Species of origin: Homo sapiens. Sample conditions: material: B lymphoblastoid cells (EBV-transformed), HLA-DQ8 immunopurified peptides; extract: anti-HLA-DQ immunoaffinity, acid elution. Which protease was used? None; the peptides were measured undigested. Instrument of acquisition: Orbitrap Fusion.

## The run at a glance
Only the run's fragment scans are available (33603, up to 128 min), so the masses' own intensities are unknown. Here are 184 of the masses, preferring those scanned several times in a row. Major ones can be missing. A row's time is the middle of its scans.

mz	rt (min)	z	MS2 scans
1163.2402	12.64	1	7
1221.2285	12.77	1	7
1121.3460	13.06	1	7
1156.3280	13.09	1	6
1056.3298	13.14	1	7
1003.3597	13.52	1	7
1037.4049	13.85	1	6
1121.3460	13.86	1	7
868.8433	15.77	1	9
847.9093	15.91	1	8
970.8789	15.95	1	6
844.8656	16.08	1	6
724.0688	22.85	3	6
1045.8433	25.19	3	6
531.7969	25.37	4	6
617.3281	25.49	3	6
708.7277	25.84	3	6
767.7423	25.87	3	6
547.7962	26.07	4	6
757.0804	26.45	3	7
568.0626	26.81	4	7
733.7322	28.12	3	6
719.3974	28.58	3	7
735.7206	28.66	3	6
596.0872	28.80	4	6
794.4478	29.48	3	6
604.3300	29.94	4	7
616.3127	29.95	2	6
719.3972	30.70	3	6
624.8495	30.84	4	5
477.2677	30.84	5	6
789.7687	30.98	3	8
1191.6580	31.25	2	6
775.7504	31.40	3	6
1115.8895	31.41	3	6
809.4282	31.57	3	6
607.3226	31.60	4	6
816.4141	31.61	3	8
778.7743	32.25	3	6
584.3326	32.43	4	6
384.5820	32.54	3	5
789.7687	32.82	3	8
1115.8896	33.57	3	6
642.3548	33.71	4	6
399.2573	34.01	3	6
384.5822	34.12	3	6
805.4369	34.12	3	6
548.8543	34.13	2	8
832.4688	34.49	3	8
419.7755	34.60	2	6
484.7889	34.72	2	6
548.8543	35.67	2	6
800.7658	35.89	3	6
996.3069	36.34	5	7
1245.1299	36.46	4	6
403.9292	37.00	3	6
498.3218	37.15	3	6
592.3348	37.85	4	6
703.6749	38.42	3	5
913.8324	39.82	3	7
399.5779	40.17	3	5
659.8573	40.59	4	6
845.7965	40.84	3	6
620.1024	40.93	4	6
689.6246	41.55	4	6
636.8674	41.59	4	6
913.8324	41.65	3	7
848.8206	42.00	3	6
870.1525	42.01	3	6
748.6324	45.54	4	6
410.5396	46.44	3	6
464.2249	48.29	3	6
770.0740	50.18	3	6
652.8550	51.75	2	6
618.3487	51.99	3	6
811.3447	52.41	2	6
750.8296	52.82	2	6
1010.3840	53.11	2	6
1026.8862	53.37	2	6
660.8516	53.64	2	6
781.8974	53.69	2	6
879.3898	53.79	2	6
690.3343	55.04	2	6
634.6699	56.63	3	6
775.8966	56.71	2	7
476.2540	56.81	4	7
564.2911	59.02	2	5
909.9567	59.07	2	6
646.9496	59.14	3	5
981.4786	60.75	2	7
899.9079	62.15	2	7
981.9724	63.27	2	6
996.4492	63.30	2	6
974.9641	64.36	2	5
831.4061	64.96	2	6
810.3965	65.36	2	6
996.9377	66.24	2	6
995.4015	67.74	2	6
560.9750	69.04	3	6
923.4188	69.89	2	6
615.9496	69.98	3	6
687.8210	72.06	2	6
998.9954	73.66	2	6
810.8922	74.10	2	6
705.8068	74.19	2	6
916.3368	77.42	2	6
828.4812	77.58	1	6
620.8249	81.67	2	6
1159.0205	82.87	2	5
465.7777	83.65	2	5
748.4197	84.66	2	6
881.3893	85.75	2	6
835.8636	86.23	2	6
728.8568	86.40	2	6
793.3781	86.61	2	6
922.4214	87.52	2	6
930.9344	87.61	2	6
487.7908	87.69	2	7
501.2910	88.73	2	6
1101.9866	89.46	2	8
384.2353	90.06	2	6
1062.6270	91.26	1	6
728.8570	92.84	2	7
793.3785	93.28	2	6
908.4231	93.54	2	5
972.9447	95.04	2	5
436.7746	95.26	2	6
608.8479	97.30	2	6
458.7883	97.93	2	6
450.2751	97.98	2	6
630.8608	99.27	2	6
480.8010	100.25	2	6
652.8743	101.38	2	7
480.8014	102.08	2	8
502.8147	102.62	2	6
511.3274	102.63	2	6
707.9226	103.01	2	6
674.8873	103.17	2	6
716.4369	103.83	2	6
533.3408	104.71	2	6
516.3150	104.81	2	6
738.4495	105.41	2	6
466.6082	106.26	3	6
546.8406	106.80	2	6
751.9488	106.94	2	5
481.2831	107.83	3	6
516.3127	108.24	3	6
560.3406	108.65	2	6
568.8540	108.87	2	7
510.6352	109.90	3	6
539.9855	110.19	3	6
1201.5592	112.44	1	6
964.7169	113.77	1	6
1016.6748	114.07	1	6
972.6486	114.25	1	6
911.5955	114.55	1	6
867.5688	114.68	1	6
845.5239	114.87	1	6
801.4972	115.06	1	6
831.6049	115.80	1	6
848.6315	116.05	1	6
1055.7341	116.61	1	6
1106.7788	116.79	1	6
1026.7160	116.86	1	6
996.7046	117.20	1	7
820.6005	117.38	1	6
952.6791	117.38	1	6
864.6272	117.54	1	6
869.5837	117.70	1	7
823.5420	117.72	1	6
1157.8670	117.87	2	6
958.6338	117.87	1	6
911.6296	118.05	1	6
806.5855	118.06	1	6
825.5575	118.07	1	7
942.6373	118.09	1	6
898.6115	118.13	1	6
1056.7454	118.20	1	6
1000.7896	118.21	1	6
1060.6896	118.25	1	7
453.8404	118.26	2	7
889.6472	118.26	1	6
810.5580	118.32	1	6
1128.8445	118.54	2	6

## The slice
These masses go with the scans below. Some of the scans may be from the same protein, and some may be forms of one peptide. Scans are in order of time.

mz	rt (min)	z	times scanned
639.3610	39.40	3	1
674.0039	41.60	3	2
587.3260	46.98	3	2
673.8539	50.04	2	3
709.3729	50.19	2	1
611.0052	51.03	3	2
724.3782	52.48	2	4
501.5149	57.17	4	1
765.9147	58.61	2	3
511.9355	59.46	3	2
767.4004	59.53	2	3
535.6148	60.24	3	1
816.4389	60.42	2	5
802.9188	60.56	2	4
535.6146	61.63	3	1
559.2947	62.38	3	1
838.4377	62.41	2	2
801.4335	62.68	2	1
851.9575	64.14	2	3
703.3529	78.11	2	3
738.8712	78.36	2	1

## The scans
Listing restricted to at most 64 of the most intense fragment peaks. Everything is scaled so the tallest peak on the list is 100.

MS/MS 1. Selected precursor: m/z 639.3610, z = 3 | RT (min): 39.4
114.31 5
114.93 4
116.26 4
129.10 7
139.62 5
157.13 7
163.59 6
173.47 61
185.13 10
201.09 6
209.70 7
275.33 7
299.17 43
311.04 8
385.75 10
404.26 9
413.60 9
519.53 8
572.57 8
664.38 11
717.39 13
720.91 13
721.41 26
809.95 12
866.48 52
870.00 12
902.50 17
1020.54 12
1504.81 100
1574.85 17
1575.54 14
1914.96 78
Peptide call: LANIAVDKANLEIM[+15.9949]TKR
Estimated confidence: 90%
Ions assigned: 1504.81 (y13+), 866.48 (y15++), 299.17 (b3+), 717.39 (y12++), 1020.54 (y8+), 664.38 (y5+), 185.13 (b2+), 404.26 (y3+), 157.13 (a2+)

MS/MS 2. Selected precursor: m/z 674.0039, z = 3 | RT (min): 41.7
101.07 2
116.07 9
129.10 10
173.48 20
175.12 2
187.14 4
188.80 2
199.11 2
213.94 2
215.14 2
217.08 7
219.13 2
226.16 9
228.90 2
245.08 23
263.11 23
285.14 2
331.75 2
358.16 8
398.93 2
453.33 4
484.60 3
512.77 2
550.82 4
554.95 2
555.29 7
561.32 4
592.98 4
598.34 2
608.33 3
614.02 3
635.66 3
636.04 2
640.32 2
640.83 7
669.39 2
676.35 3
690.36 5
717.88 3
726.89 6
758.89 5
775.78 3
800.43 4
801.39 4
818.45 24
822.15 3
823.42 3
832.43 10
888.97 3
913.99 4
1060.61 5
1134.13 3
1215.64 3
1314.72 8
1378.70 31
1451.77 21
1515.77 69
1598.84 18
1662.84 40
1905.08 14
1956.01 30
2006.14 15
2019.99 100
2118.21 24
Peptide call: DEIFHVDM[+15.9949]AKKETVWR
Estimated confidence: 99%
Ions assigned: 2019.99 (precursor+), 1515.77 (y12+), 1662.84 (y13+), 1378.70 (y11+), 818.45 (y6+), 245.08 (b2+), 1451.77 (y12-CH4SO+), 1598.84 (y13-CH4SO+), 1314.72 (y11-CH4SO+), 358.16 (b3+), 217.08 (a2+), 690.36 (y5+), 561.32 (y4+), 635.66 (y15+++), 175.12 (y1+), 554.95 (y13+++)

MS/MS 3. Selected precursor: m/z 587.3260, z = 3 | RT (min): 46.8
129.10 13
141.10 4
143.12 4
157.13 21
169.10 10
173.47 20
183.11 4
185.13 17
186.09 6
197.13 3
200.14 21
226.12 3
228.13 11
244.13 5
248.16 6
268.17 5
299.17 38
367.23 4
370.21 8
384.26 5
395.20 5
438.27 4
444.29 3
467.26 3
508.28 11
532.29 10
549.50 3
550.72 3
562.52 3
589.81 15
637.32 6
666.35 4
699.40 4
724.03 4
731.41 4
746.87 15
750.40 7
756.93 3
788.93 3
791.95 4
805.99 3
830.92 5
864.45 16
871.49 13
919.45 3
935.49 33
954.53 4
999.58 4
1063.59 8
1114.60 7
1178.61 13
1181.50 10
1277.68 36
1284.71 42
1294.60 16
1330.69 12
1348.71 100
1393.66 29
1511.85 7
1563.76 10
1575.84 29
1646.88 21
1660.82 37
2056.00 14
Compared with scan 1, this peptide measures about 156.11 Da lighter. Recurring here: scan 1's b2+ and b3+. Shifted by that mass: that scan's y3+ to 248.16 (y2+ here), y5+ to 508.28 (y4+ here), y8+ to 864.45 (y7+ here), y13+ to 1348.71 (y12+ here).
Peptide call: LANIAVDKANLEIM[+15.9949]TK
Estimated confidence: 99%
Ions assigned: 1348.71 (y12+), 1284.71 (y12-CH4SO+), 299.17 (b3+), 1277.68 (y11+), 935.49 (y8+), 1575.84 (y14+), 200.14 (KA internal), 157.13 (a2+), 1646.88 (y15+), 185.13 (b2+), 864.45 (y7+), 589.81 (y10++), 129.10 (y1-H2O+), 871.49 (y8-CH4SO+), 1178.61 (y10+), 228.13 (NI internal), 508.28 (y4+), 532.29 (y9++), 1063.59 (y9+), 370.21 (ANIA internal), 1511.85 (y14-CH4SO+), 750.40 (y6+), 637.32 (y5+), 186.09 (AN internal), 248.16 (y2+), 395.20 (y3+), 244.13 (DK internal), 699.40 (y13-CH4SO++), 666.35 (y12-NH3++), 999.58 (y9-CH4SO+), 731.41 (y13++), 444.29 (y4-CH4SO+)
Likely interfering peptide: VPAVVIDM[+15.9949]SGLREKDD, 3+, precursor 587.30. Ions: 197.13 (b2+), 268.17 (b3+), 367.23 (b4+), 919.45 (y8+), 1181.50 (y10+), 1294.60 (y11+), 1393.66 (y12+), 1563.76 (y14+), 1660.82 (y15+)

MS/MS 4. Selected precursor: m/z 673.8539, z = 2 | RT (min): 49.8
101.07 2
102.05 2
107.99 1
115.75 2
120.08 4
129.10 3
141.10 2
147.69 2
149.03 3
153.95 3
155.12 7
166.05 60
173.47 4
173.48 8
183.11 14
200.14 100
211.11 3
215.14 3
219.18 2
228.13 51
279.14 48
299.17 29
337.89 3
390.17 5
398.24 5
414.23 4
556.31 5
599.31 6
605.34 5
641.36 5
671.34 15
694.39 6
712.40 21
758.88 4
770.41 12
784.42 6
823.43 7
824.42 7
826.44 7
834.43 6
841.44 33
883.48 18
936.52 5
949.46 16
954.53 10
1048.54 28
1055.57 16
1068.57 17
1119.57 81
Peptide call: NIAVDKANLEIM[+15.9949]
Estimated confidence: 99%
Ions assigned: 200.14 (a2+), 1119.57 (y10+), 166.05 (y1+), 228.13 (b2+), 279.14 (y2+), 299.17 (b3+), 1048.54 (y9+), 712.40 (b7+), 1068.57 (b10+), 949.46 (y8+), 1055.57 (y10-CH4SO+), 826.44 (b8+), 834.43 (y7+), 694.39 (b7-H2O+), 641.36 (b6+), 398.24 (b4+), 390.17 (y3-H2O+), 414.23 (AVDK internal), 215.14 (y2-CH4SO+), 211.11 (b2-NH3+), 102.05 (Imm-E)

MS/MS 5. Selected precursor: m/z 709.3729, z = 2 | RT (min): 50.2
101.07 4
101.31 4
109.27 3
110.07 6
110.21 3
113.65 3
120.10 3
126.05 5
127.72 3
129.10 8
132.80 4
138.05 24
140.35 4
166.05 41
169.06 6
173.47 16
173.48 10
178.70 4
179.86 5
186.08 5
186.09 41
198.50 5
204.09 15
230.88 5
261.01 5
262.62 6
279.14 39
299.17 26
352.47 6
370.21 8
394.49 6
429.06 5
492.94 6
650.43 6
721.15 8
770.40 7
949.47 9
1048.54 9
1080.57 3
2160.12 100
Against scan 4, this peptide measures about 71.04 Da heavier. Recurring here: that scan's y1+, y2+, y8+ and y9+. Shifted by that mass: scan 4's b2+ to 299.17 (b3+ here), b3+ to 370.21 (b4+ here).
Peptide call: ANIAVDKANLEIM[+15.9949]
Estimated confidence: 99%
Ions assigned: 166.05 (y1+), 186.09 (b2+), 279.14 (y2+), 299.17 (b3+), 1048.54 (y9+), 949.47 (y8+), 370.21 (b4+), 169.06 (b2-NH3+)

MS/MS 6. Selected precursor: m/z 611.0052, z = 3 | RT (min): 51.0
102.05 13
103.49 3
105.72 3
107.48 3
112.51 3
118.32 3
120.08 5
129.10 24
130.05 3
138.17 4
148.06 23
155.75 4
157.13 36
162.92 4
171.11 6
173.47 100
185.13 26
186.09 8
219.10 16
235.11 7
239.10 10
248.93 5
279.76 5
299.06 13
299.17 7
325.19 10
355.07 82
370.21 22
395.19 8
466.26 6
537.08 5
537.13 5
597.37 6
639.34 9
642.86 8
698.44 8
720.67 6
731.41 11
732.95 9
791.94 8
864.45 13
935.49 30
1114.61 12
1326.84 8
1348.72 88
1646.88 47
Against scan 3, this peptide measures about 71.04 Da heavier. The peaks in common include scan 3's y3+, y7+, y8+, y12+, y13++ and y15+. Moved by the same mass: scan 3's b3+ to 370.21 (b4+ here).
Peptide call: ALANIAVDKANLEIM[+15.9949]TK
Estimated confidence: 90%
Ions assigned: 1348.72 (y12+), 1646.88 (y15+), 157.13 (a2+), 935.49 (y8+), 185.13 (b2+), 129.10 (y1-H2O+), 370.21 (b4+), 102.05 (Imm-E), 864.45 (y7+), 1114.61 (y10-CH4SO+), 731.41 (y13++), 639.34 (y11++), 186.09 (AN internal), 395.19 (y3+), 299.17 (LAN internal), 171.11 (AV internal), 466.26 (b5-NH3+)

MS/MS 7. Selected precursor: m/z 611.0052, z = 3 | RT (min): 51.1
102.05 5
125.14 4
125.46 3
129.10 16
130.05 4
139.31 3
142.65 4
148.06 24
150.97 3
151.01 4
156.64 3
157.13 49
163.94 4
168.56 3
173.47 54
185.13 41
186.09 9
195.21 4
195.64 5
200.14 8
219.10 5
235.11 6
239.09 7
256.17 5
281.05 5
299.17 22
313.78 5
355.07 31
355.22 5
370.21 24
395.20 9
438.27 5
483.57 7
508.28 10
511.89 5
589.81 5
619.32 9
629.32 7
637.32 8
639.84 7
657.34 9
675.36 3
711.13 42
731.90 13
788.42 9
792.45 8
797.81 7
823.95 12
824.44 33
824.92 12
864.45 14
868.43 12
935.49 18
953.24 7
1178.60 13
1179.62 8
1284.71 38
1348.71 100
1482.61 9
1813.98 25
The same precursor as scan 6 and at about the same time. Shared peaks include that scan's b2+, b4+, y3+, y7+, y8+ and y12+.
Peptide call: ALANIAVDKANLEIM[+15.9949]TK
Estimated confidence: 99%
Ions assigned: 1348.71 (y12+), 157.13 (a2+), 185.13 (b2+), 1284.71 (y12-CH4SO+), 370.21 (b4+), 299.17 (LAN internal), 935.49 (y8+), 129.10 (y1-H2O+), 864.45 (y7+), 1178.60 (y10+), 823.95 (y15++), 508.28 (y4+), 395.20 (y3+), 619.32 (y5-H2O+), 788.42 (y14++), 637.32 (y5+), 589.81 (y10++), 102.05 (Imm-E), 256.17 (b3+)

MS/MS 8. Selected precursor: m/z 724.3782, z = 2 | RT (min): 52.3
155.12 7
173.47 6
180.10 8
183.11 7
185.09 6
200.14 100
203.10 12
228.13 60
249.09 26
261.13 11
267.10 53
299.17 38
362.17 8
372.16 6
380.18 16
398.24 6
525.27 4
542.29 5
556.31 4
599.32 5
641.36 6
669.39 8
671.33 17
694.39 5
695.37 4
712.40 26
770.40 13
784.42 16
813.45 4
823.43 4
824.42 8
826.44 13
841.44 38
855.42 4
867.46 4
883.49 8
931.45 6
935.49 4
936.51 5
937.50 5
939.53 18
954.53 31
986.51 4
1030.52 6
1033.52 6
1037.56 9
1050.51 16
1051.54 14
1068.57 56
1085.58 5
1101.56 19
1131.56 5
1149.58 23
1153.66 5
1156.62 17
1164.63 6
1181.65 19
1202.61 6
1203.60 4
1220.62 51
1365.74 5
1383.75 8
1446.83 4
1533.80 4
Relative to scan 4, the neutral mass is about 101.05 Da heavier. Shared peaks include scan 4's b2+, b3+, b4+, b6+, b7+, b8+ and b10+. Shifted by that mass: that scan's y1+ to 267.10 (y2+ here), y2+ to 380.18 (y3+ here), y7+ to 935.49 (y8+ here), y8+ to 1050.51 (y9+ here), y9+ to 1149.58 (y10+ here).
Peptide call: NIAVDKANLEIM[+15.9949]T
Estimated confidence: 99%
Ions assigned: 200.14 (a2+), 228.13 (b2+), 1068.57 (b10+), 267.10 (y2+), 1220.62 (y11+), 299.17 (b3+), 249.09 (y2-H2O+), 712.40 (b7+), 1149.58 (y10+), 1181.65 (b11+), 939.53 (b9+), 1156.62 (y11-CH4SO+), 1050.51 (y9+), 380.18 (y3+), 1051.54 (b10-NH3+), 826.44 (b8+), 203.10 (y2-CH4SO+), 261.13 (IM[+15.9949] internal), 362.17 (y3-H2O+), 641.36 (b6+), 1164.63 (b11-NH3+), 1202.61 (y11-H2O+), 398.24 (b4+), 1153.66 (a11+), 1131.56 (y10-H2O+), 1085.58 (y10-CH4SO+), 694.39 (b7-H2O+), 986.51 (y9-CH4SO+), 935.49 (y8+), 1203.60 (y11-NH3+), 695.37 (b7-NH3+)

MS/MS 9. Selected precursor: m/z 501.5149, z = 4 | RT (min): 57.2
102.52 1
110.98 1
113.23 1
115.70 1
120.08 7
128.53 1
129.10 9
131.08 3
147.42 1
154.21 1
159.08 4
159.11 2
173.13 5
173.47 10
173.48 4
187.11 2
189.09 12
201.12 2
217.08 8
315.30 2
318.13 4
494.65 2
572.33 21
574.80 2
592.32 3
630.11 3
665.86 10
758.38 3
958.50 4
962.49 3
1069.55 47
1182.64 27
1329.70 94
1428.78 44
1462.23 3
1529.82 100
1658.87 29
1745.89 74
Peptide call: TGVSETVFLPREDHLFR
Estimated confidence: 99%
Ions assigned: 1529.82 (y12+), 1329.70 (y10+), 1745.89 (y14+), 1069.55 (y8+), 1428.78 (y11+), 1658.87 (y13+), 1182.64 (y9+), 572.33 (y4+), 189.09 (SE-CO internal), 217.08 (SE internal), 120.08 (Imm-F), 173.13 (TV-CO internal), 159.08 (b2+), 318.13 (SET internal), 131.08 (a2+), 201.12 (TV internal), 159.11 (VS-CO internal), 187.11 (VS internal)

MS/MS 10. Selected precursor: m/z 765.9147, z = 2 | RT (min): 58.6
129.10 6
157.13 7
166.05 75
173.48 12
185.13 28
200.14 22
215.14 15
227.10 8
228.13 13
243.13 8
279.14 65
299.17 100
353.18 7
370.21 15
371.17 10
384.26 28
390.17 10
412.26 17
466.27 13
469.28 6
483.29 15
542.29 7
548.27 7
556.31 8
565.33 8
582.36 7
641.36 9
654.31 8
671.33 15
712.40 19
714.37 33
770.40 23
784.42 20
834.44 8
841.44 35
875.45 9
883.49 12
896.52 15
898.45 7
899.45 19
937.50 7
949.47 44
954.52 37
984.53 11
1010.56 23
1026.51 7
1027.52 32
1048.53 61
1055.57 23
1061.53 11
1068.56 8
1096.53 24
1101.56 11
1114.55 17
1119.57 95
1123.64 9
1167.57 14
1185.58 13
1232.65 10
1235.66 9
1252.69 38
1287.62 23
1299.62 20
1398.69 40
Against scan 5, the neutral mass is about 113.08 Da heavier. The peaks in common include scan 5's y1+, y2+, y8+ and y9+. Shifted by that mass: scan 5's b2+ to 299.17 (b3+ here), b3+ to 412.26 (b4+ here), b4+ to 483.29 (b5+ here).
Peptide call: LANIAVDKANLEIM[+15.9949]
Estimated confidence: 99%
Ions assigned: 299.17 (b3+), 1119.57 (y10+), 166.05 (y1+), 279.14 (y2+), 1048.53 (y9+), 949.47 (y8+), 1252.69 (b12+), 384.26 (a4+), 185.13 (b2+), 1055.57 (y10-CH4SO+), 1010.56 (b10+), 200.14 (KA internal), 412.26 (b4+), 215.14 (y2-CH4SO+), 483.29 (b5+), 896.52 (b9+), 370.21 (ANIA internal), 228.13 (NI internal), 466.27 (b5-NH3+), 984.53 (y9-CH4SO+), 1101.56 (y10-H2O+), 390.17 (y3-H2O+), 1232.65 (y11+), 1235.66 (b12-NH3+), 1123.64 (b11+), 834.44 (y7+), 565.33 (b6-NH3+), 243.13 (LE internal), 582.36 (b6+), 157.13 (a2+)

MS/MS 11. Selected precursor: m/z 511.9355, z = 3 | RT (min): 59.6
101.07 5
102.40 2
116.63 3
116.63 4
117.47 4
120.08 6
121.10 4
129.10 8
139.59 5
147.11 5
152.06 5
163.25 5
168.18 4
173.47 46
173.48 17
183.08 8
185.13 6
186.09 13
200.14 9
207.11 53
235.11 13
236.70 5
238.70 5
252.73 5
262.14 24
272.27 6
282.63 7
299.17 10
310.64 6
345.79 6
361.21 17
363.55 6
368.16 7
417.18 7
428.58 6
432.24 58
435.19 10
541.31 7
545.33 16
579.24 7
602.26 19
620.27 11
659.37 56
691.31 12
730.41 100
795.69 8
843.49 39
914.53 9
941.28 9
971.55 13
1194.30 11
Peptide call: SFEAQGALANIAVDK
Estimated confidence: 99%
Ions assigned: 730.41 (y7+), 432.24 (y4+), 659.37 (y6+), 207.11 (a2+), 843.49 (y8+), 262.14 (y2+), 602.26 (b6-H2O+), 361.21 (y3+), 545.33 (y5+), 971.55 (y10+), 235.11 (b2+), 186.09 (QG internal), 691.31 (b7+), 620.27 (b6+), 299.17 (LAN internal), 435.19 (b4+), 914.53 (y9+), 129.10 (y1-H2O+), 417.18 (b4-H2O+), 541.31 (y11-H2O++), 185.13 (AL internal), 120.08 (Imm-F), 147.11 (y1+), 101.07 (Imm-Q)

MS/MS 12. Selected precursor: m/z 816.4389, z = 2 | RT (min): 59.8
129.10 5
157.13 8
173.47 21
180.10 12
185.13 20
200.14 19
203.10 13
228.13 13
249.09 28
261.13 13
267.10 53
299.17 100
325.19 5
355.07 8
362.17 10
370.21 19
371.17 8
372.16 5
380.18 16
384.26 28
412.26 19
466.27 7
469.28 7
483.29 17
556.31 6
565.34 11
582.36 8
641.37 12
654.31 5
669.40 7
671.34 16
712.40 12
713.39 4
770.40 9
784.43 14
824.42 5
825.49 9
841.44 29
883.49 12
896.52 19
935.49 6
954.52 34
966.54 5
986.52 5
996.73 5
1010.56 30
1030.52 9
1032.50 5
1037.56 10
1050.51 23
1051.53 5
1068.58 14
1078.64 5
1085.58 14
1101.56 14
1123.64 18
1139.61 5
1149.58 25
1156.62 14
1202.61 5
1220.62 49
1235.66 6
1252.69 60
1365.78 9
Relative to scan 10, the neutral mass is about 101.05 Da heavier. The peaks in common include that scan's b3+, b4+, b5+, b6+, b9+, b10+, b11+ and b12+. Shifted by that mass: that scan's y1+ to 267.10 (y2+ here), y2+ to 380.18 (y3+ here), y7+ to 935.49 (y8+ here), y8+ to 1050.51 (y9+ here), y9+ to 1149.58 (y10+ here).
Peptide call: LANIAVDKANLEIM[+15.9949]T
Estimated confidence: 99%
Ions assigned: 299.17 (b3+), 1252.69 (b12+), 267.10 (y2+), 1220.62 (y11+), 1010.56 (b10+), 384.26 (a4+), 249.09 (y2-H2O+), 1149.58 (y10+), 1050.51 (y9+), 185.13 (b2+), 412.26 (b4+), 200.14 (KA internal), 370.21 (ANIA internal), 896.52 (b9+), 1123.64 (b11+), 483.29 (b5+), 380.18 (y3+), 1156.62 (y11-CH4SO+), 1085.58 (y10-CH4SO+), 228.13 (NI internal), 203.10 (y2-CH4SO+), 261.13 (IM[+15.9949] internal), 565.34 (b6-NH3+), 362.17 (y3-H2O+), 1365.78 (b13+), 825.49 (b8+), 582.36 (b6+), 157.13 (a2+), 466.27 (b5-NH3+), 1235.66 (b12-NH3+), 935.49 (y8+), 1032.50 (y9-H2O+), 1202.61 (y11-H2O+)

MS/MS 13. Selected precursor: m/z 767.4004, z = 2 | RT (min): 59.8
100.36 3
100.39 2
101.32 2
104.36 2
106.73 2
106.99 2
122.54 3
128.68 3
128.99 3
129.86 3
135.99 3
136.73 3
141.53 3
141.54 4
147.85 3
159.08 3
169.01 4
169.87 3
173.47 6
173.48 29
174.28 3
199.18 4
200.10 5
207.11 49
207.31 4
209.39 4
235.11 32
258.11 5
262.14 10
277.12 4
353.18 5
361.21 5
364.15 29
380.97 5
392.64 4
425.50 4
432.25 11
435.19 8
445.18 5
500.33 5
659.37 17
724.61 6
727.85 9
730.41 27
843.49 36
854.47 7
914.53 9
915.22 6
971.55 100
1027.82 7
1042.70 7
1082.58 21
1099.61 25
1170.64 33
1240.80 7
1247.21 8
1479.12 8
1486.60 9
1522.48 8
The same neutral mass as scan 11, at another charge and at about the same time. Shared peaks include scan 11's y2+, y3+, y4+, y6+, y7+, y8+, y9+ and y10+.
Peptide call: SFEAQGALANIAVDK
Estimated confidence: 99%
Ions assigned: 971.55 (y10+), 207.11 (a2+), 843.49 (y8+), 1170.64 (y12+), 235.11 (b2+), 364.15 (b3+), 730.41 (y7+), 1099.61 (y11+), 1082.58 (y11-NH3+), 659.37 (y6+), 432.25 (y4+), 262.14 (y2+), 914.53 (y9+), 435.19 (b4+), 361.21 (y3+), 200.10 (AQ internal), 277.12 (FE internal)

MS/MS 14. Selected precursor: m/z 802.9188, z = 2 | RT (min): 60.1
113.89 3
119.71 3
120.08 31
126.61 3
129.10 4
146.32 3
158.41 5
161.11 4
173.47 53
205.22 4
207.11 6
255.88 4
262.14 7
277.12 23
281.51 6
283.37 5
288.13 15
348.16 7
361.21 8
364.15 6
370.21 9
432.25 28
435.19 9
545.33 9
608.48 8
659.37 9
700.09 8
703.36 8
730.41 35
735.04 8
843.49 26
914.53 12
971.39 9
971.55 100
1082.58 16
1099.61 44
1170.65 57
Compared with scan 13, the neutral mass is about 71.04 Da heavier. Recurring here: that scan's y4+, y6+, y7+, y8+, y9+, y10+, y11+ and y12+. Shifted by that mass: that scan's b3+ to 435.19 (b4+ here).
Peptide call: ASFEAQGALANIAVDK
Estimated confidence: 99%
Ions assigned: 971.55 (y10+), 1170.65 (y12+), 1099.61 (y11+), 730.41 (y7+), 120.08 (Imm-F), 432.25 (y4+), 843.49 (y8+), 277.12 (FE internal), 1082.58 (y11-NH3+), 288.13 (b3-H2O+), 914.53 (y9+), 370.21 (QGAL internal), 545.33 (y5+), 435.19 (b4+), 659.37 (y6+), 361.21 (y3+), 262.14 (y2+), 348.16 (FEA internal), 129.10 (y1-H2O+)

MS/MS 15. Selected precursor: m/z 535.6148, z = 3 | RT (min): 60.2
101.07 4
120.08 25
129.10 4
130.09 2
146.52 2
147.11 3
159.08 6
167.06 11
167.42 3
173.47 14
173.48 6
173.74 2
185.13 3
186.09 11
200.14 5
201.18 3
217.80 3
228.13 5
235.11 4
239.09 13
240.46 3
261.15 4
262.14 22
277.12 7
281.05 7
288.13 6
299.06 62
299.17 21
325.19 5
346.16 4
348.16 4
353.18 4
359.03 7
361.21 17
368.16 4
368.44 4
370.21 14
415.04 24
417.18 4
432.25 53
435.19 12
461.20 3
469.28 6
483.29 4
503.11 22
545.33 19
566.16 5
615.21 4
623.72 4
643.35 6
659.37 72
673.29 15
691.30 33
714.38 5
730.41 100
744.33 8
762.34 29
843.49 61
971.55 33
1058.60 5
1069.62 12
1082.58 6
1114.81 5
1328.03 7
Same neutral mass as scan 14, at another charge and at about the same time. The peaks in common include scan 14's y2+, y3+, y4+, y5+, y6+, y7+, y8+ and y10+.
Peptide call: ASFEAQGALANIAVDK
Estimated confidence: 99%
Ions assigned: 730.41 (y7+), 659.37 (y6+), 843.49 (y8+), 432.25 (y4+), 691.30 (b7+), 971.55 (y10+), 762.34 (b8+), 120.08 (Imm-F), 262.14 (y2+), 299.17 (LAN internal), 545.33 (y5+), 361.21 (y3+), 673.29 (b7-H2O+), 370.21 (QGAL internal), 435.19 (b4+), 186.09 (QG internal), 744.33 (b8-H2O+), 277.12 (FE internal), 159.08 (b2+), 288.13 (b3-H2O+), 1082.58 (y11-NH3+), 200.14 (NI-CO internal), 228.13 (NI internal), 101.07 (Imm-Q), 129.10 (y1-H2O+), 417.18 (b4-H2O+), 348.16 (FEA internal), 235.11 (SF internal), 185.13 (AL internal), 147.11 (y1+), 130.09 (y1-NH3+)

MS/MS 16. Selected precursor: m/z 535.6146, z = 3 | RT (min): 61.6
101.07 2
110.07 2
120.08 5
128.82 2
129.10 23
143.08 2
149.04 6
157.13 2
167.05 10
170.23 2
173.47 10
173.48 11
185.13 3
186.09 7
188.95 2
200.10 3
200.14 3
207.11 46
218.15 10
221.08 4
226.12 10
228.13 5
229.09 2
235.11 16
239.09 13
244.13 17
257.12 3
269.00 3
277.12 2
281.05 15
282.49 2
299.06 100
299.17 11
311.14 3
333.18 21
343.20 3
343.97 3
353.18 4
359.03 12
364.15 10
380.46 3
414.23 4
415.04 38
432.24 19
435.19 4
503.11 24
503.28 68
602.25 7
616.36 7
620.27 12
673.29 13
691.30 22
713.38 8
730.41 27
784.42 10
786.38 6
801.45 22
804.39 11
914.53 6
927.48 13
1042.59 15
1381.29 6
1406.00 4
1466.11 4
Compared with scan 13, this peptide measures about 71.04 Da heavier. The peaks in common include scan 13's b2+, b3+ and b4+. Shifted by that mass: scan 13's y2+ to 333.18 (y3+ here), y3+ to 432.24 (y4+ here), y4+ to 503.28 (y5+ here), y6+ to 730.41 (y7+ here), y7+ to 801.45 (y8+ here).
Peptide call: SFEAQGALANIAVDKA
Estimated confidence: 99%
Ions assigned: 503.28 (y5+), 207.11 (a2+), 730.41 (y7+), 801.45 (y8+), 691.30 (b7+), 333.18 (y3+), 432.24 (y4+), 244.13 (DK internal), 235.11 (b2+), 1042.59 (y11+), 673.29 (b7-H2O+), 620.27 (b6+), 299.17 (LAN internal), 804.39 (b8+), 364.15 (b3+), 784.42 (y8-NH3+), 218.15 (y2+), 713.38 (y7-NH3+), 186.09 (QG internal), 602.25 (b6-H2O+), 616.36 (y6+), 914.53 (y9+), 786.38 (b8-H2O+), 120.08 (Imm-F), 228.13 (NI internal), 435.19 (b4+), 414.23 (y4-H2O+), 257.12 (AQG internal), 200.10 (AQ internal), 200.14 (y2-H2O+), 185.13 (AL internal), 343.20 (VDK internal), 277.12 (FE internal), 101.07 (Imm-Q), 157.13 (AL-CO internal)

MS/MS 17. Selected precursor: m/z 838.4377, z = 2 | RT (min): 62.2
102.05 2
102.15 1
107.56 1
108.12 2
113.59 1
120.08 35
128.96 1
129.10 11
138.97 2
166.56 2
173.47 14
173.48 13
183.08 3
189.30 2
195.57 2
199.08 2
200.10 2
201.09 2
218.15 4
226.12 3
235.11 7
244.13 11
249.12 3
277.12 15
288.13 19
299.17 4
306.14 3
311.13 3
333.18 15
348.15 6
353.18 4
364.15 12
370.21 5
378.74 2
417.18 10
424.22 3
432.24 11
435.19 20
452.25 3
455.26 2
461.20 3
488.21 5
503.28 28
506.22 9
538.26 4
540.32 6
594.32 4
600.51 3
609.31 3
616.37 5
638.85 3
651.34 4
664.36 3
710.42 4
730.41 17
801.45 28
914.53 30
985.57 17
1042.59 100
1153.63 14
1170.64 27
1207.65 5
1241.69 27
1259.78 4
Compared with scan 14, this peptide measures about 71.04 Da heavier. Shared peaks include scan 14's b4+. Shifted by that mass: that scan's y2+ to 333.18 (y3+ here), y3+ to 432.24 (y4+ here), y4+ to 503.28 (y5+ here), y5+ to 616.37 (y6+ here), y6+ to 730.41 (y7+ here).
Peptide call: ASFEAQGALANIAVDKA
Estimated confidence: 99%
Ions assigned: 1042.59 (y11+), 120.08 (Imm-F), 914.53 (y9+), 801.45 (y8+), 503.28 (y5+), 1170.64 (y12+), 1241.69 (y13+), 435.19 (b4+), 288.13 (b3-H2O+), 730.41 (y7+), 985.57 (y10+), 333.18 (y3+), 277.12 (FE internal), 1153.63 (y12-NH3+), 364.15 (SFE internal), 432.24 (y4+), 244.13 (DK internal), 417.18 (b4-H2O+), 506.22 (b5+), 235.11 (SF internal), 348.15 (FEA internal), 370.21 (QGAL internal), 488.21 (b5-H2O+), 616.37 (y6+), 218.15 (y2+), 299.17 (LAN internal), 183.08 (EA-H2O internal), 306.14 (b3+), 249.12 (FE-CO internal), 200.10 (AQ internal), 201.09 (EA internal), 102.05 (Imm-E)

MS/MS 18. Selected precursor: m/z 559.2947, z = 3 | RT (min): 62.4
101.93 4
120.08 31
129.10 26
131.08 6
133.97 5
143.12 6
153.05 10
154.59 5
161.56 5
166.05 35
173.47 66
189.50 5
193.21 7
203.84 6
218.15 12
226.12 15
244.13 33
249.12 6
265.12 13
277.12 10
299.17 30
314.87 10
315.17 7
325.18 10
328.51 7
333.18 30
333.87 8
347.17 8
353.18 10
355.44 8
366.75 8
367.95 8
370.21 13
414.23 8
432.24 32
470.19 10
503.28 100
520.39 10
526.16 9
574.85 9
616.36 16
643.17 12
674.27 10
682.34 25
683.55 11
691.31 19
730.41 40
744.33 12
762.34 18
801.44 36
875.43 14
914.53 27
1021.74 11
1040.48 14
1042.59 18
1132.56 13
Same neutral mass as scan 17, at another charge and at about the same time. Shared peaks include scan 17's y3+, y4+, y5+, y6+, y7+, y8+, y9+ and y11+.
Peptide call: ASFEAQGALANIAVDKA
Estimated confidence: 99%
Ions assigned: 503.28 (y5+), 730.41 (y7+), 801.44 (y8+), 244.13 (DK internal), 432.24 (y4+), 120.08 (Imm-F), 299.17 (LAN internal), 333.18 (y3+), 914.53 (y9+), 691.31 (b7+), 762.34 (b8+), 1042.59 (y11+), 616.36 (y6+), 875.43 (b9+), 370.21 (QGAL internal), 744.33 (b8-H2O+), 218.15 (y2+), 674.27 (b7-NH3+), 277.12 (FE internal), 414.23 (y4-H2O+), 315.17 (y3-H2O+), 249.12 (FE-CO internal), 131.08 (a2+)

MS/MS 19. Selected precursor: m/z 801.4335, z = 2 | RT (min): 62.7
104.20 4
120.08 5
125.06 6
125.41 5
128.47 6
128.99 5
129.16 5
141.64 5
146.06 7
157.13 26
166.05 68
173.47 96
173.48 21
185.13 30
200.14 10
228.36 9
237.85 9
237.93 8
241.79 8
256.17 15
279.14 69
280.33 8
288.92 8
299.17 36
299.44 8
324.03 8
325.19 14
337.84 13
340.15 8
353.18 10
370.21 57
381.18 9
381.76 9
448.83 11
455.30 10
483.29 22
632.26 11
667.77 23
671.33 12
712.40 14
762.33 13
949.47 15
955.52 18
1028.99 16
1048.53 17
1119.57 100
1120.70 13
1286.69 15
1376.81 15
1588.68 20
Relative to scan 10, this peptide measures about 71.04 Da heavier. The peaks in common include that scan's y1+, y2+, y8+, y9+ and y10+. Shifted by that mass: that scan's b2+ to 256.17 (b3+ here), b3+ to 370.21 (b4+ here), b4+ to 483.29 (b5+ here).
Peptide call: ALANIAVDKANLEIM[+15.9949]
Estimated confidence: 99%
Ions assigned: 1119.57 (y10+), 279.14 (y2+), 166.05 (y1+), 370.21 (b4+), 299.17 (LAN internal), 185.13 (b2+), 157.13 (a2+), 483.29 (b5+), 1048.53 (y9+), 256.17 (b3+), 949.47 (y8+), 353.18 (b4-NH3+), 200.14 (KA internal), 455.30 (a5+)

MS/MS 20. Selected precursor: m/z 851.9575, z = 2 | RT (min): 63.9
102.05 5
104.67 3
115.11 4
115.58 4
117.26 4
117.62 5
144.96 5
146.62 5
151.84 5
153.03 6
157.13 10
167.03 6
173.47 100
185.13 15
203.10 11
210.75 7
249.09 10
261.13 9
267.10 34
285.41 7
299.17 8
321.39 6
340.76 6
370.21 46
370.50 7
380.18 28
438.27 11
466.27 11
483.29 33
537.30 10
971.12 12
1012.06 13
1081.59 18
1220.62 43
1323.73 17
Compared with scan 12, this peptide measures about 71.04 Da heavier. Recurring here: scan 12's y2+, y3+ and y11+. Shifted by that mass: that scan's b3+ to 370.21 (b4+ here), b4+ to 483.29 (b5+ here), b10+ to 1081.59 (b11+ here), b12+ to 1323.73 (b13+ here).
Peptide call: ALANIAVDKANLEIM[+15.9949]T
Estimated confidence: 90%
Ions assigned: 370.21 (b4+), 1220.62 (y11+), 267.10 (y2+), 483.29 (b5+), 380.18 (y3+), 1081.59 (b11+), 1323.73 (b13+), 185.13 (b2+), 203.10 (y2-CH4SO+), 466.27 (b5-NH3+), 249.09 (y2-H2O+), 537.30 (b6-NH3+), 157.13 (a2+), 261.13 (IM[+15.9949] internal), 299.17 (LAN internal), 102.05 (y1-H2O+)

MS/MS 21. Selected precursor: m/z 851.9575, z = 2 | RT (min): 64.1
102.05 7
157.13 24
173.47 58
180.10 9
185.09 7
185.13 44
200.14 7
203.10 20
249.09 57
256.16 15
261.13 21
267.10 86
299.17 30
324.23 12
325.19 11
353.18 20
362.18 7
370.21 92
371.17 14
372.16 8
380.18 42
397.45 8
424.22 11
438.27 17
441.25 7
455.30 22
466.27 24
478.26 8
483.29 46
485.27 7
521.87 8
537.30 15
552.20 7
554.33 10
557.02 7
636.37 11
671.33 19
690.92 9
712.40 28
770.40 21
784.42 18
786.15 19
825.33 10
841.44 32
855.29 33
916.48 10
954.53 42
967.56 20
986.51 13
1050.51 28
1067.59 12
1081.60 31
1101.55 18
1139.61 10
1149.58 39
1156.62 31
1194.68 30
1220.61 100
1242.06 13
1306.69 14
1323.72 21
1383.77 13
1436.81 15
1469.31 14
Same precursor as scan 20 and at about the same time. Shared peaks include that scan's b2+, b4+, b5+, b11+, b13+, y2+, y3+ and y11+.
Peptide call: ALANIAVDKANLEIM[+15.9949]T
Estimated confidence: 99%
Ions assigned: 1220.61 (y11+), 370.21 (b4+), 267.10 (y2+), 249.09 (y2-H2O+), 483.29 (b5+), 185.13 (b2+), 380.18 (y3+), 1149.58 (y10+), 1156.62 (y11-CH4SO+), 1081.60 (b11+), 299.17 (LAN internal), 1194.68 (b12+), 1050.51 (y9+), 466.27 (b5-NH3+), 157.13 (a2+), 455.30 (a5+), 261.13 (IM[+15.9949] internal), 1323.72 (b13+), 203.10 (y2-CH4SO+), 353.18 (b4-NH3+), 967.56 (b10+), 256.16 (b3+), 537.30 (b6-NH3+), 1436.81 (b14+), 1306.69 (b13-NH3+), 986.51 (y9-CH4SO+), 636.37 (b7-NH3+), 554.33 (b6+), 362.18 (y3-H2O+), 200.14 (KA internal), 102.05 (y1-H2O+)

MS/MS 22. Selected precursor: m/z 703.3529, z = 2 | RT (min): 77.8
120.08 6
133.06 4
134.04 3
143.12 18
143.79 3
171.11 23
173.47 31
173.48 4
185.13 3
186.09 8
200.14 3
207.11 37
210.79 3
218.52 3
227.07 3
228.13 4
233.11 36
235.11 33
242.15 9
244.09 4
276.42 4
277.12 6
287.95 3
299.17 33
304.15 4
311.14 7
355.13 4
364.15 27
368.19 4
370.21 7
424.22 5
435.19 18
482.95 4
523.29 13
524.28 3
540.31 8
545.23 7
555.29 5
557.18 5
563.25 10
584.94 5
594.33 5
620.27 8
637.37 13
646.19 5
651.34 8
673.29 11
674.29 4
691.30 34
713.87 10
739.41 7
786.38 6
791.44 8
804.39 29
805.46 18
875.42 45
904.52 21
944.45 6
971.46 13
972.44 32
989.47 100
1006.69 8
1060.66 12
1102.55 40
Compared with scan 11, the neutral mass is about 128.09 Da lighter. Recurring here: that scan's b2+, b4+, b6+ and b7+. Shifted by that mass: that scan's y2+ to 134.04 (y1+ here), y3+ to 233.11 (y2+ here), y4+ to 304.15 (y3+ here).
Peptide call: SFEAQGALANIAVD
Estimated confidence: 99%
Ions assigned: 989.47 (b10+), 875.42 (b9+), 1102.55 (b11+), 207.11 (a2+), 233.11 (y2+), 691.30 (b7+), 235.11 (b2+), 299.17 (LAN internal), 972.44 (b10-NH3+), 804.39 (b8+), 364.15 (b3+), 171.11 (AV internal), 143.12 (AV-CO internal), 435.19 (b4+), 971.46 (b10-H2O+), 673.29 (b7-H2O+), 563.25 (b5+), 242.15 (GAL internal), 620.27 (b6+), 186.09 (QG internal), 370.21 (QGAL internal), 545.23 (b5-H2O+), 120.08 (Imm-F), 786.38 (b8-H2O+), 277.12 (FE internal), 304.15 (y3+), 228.13 (NI internal), 200.14 (NI-CO internal), 185.13 (AL internal), 134.04 (y1+)

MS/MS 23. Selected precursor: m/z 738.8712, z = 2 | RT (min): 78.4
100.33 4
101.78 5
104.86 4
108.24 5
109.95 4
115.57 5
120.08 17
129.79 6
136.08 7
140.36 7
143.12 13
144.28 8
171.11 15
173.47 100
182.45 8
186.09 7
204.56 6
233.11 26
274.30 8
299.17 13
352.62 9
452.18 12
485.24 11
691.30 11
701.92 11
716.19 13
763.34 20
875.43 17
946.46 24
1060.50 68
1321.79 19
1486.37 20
Against scan 22, the neutral mass is about 71.04 Da heavier. Recurring here: that scan's y2+. Moved by the same mass: that scan's b6+ to 691.30 (b7+ here), b8+ to 875.43 (b9+ here), b9+ to 946.46 (b10+ here), b10+ to 1060.50 (b11+ here).
Peptide call: ASFEAQGALANIAVD
Estimated confidence: 90%
Ions assigned: 1060.50 (b11+), 233.11 (y2+), 946.46 (b10+), 120.08 (Imm-F), 875.43 (b9+), 299.17 (LAN internal), 691.30 (b7+)

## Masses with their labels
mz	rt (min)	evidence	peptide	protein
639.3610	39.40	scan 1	LANIAVDKANLEIM[+15.9949]TKR	HLA-DRA
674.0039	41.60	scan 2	DEIFHVDM[+15.9949]AKKETVWR	HLA-DRA
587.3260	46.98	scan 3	LANIAVDKANLEIM[+15.9949]TK	HLA-DRA
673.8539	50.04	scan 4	NIAVDKANLEIM[+15.9949]	HLA-DRA
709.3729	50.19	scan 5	ANIAVDKANLEIM[+15.9949]	HLA-DRA
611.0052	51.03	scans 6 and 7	ALANIAVDKANLEIM[+15.9949]TK	HLA-DRA
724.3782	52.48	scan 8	NIAVDKANLEIM[+15.9949]T	HLA-DRA
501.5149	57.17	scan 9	TGVSETVFLPREDHLFR	HLA-DRA
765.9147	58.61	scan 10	LANIAVDKANLEIM[+15.9949]	HLA-DRA
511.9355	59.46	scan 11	SFEAQGALANIAVDK	HLA-DRA
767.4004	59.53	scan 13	SFEAQGALANIAVDK	HLA-DRA
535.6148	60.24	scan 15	ASFEAQGALANIAVDK	HLA-DRA
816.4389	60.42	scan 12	LANIAVDKANLEIM[+15.9949]T	HLA-DRA
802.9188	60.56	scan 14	ASFEAQGALANIAVDK	HLA-DRA
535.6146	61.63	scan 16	SFEAQGALANIAVDKA	HLA-DRA
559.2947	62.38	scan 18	ASFEAQGALANIAVDKA	HLA-DRA
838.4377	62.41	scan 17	ASFEAQGALANIAVDKA	HLA-DRA
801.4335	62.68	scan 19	ALANIAVDKANLEIM[+15.9949]	HLA-DRA
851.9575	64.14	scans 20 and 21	ALANIAVDKANLEIM[+15.9949]T	HLA-DRA
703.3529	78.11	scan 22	SFEAQGALANIAVD	HLA-DRA
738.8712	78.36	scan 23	ASFEAQGALANIAVD	HLA-DRA

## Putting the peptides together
- Scans 1, 2, 3, 4, 5, 6, 7, 8, 9, 10, 11, 12, 13, 14, 15, 16, 17, 18, 19, 20, 21, 22 and 23: 18 peptides of HLA class II histocompatibility antigen, DR alpha chain (HLA-DRA, P01903). These scans cover residues 54-69, 77-101 and 155-171 of its 254 residues.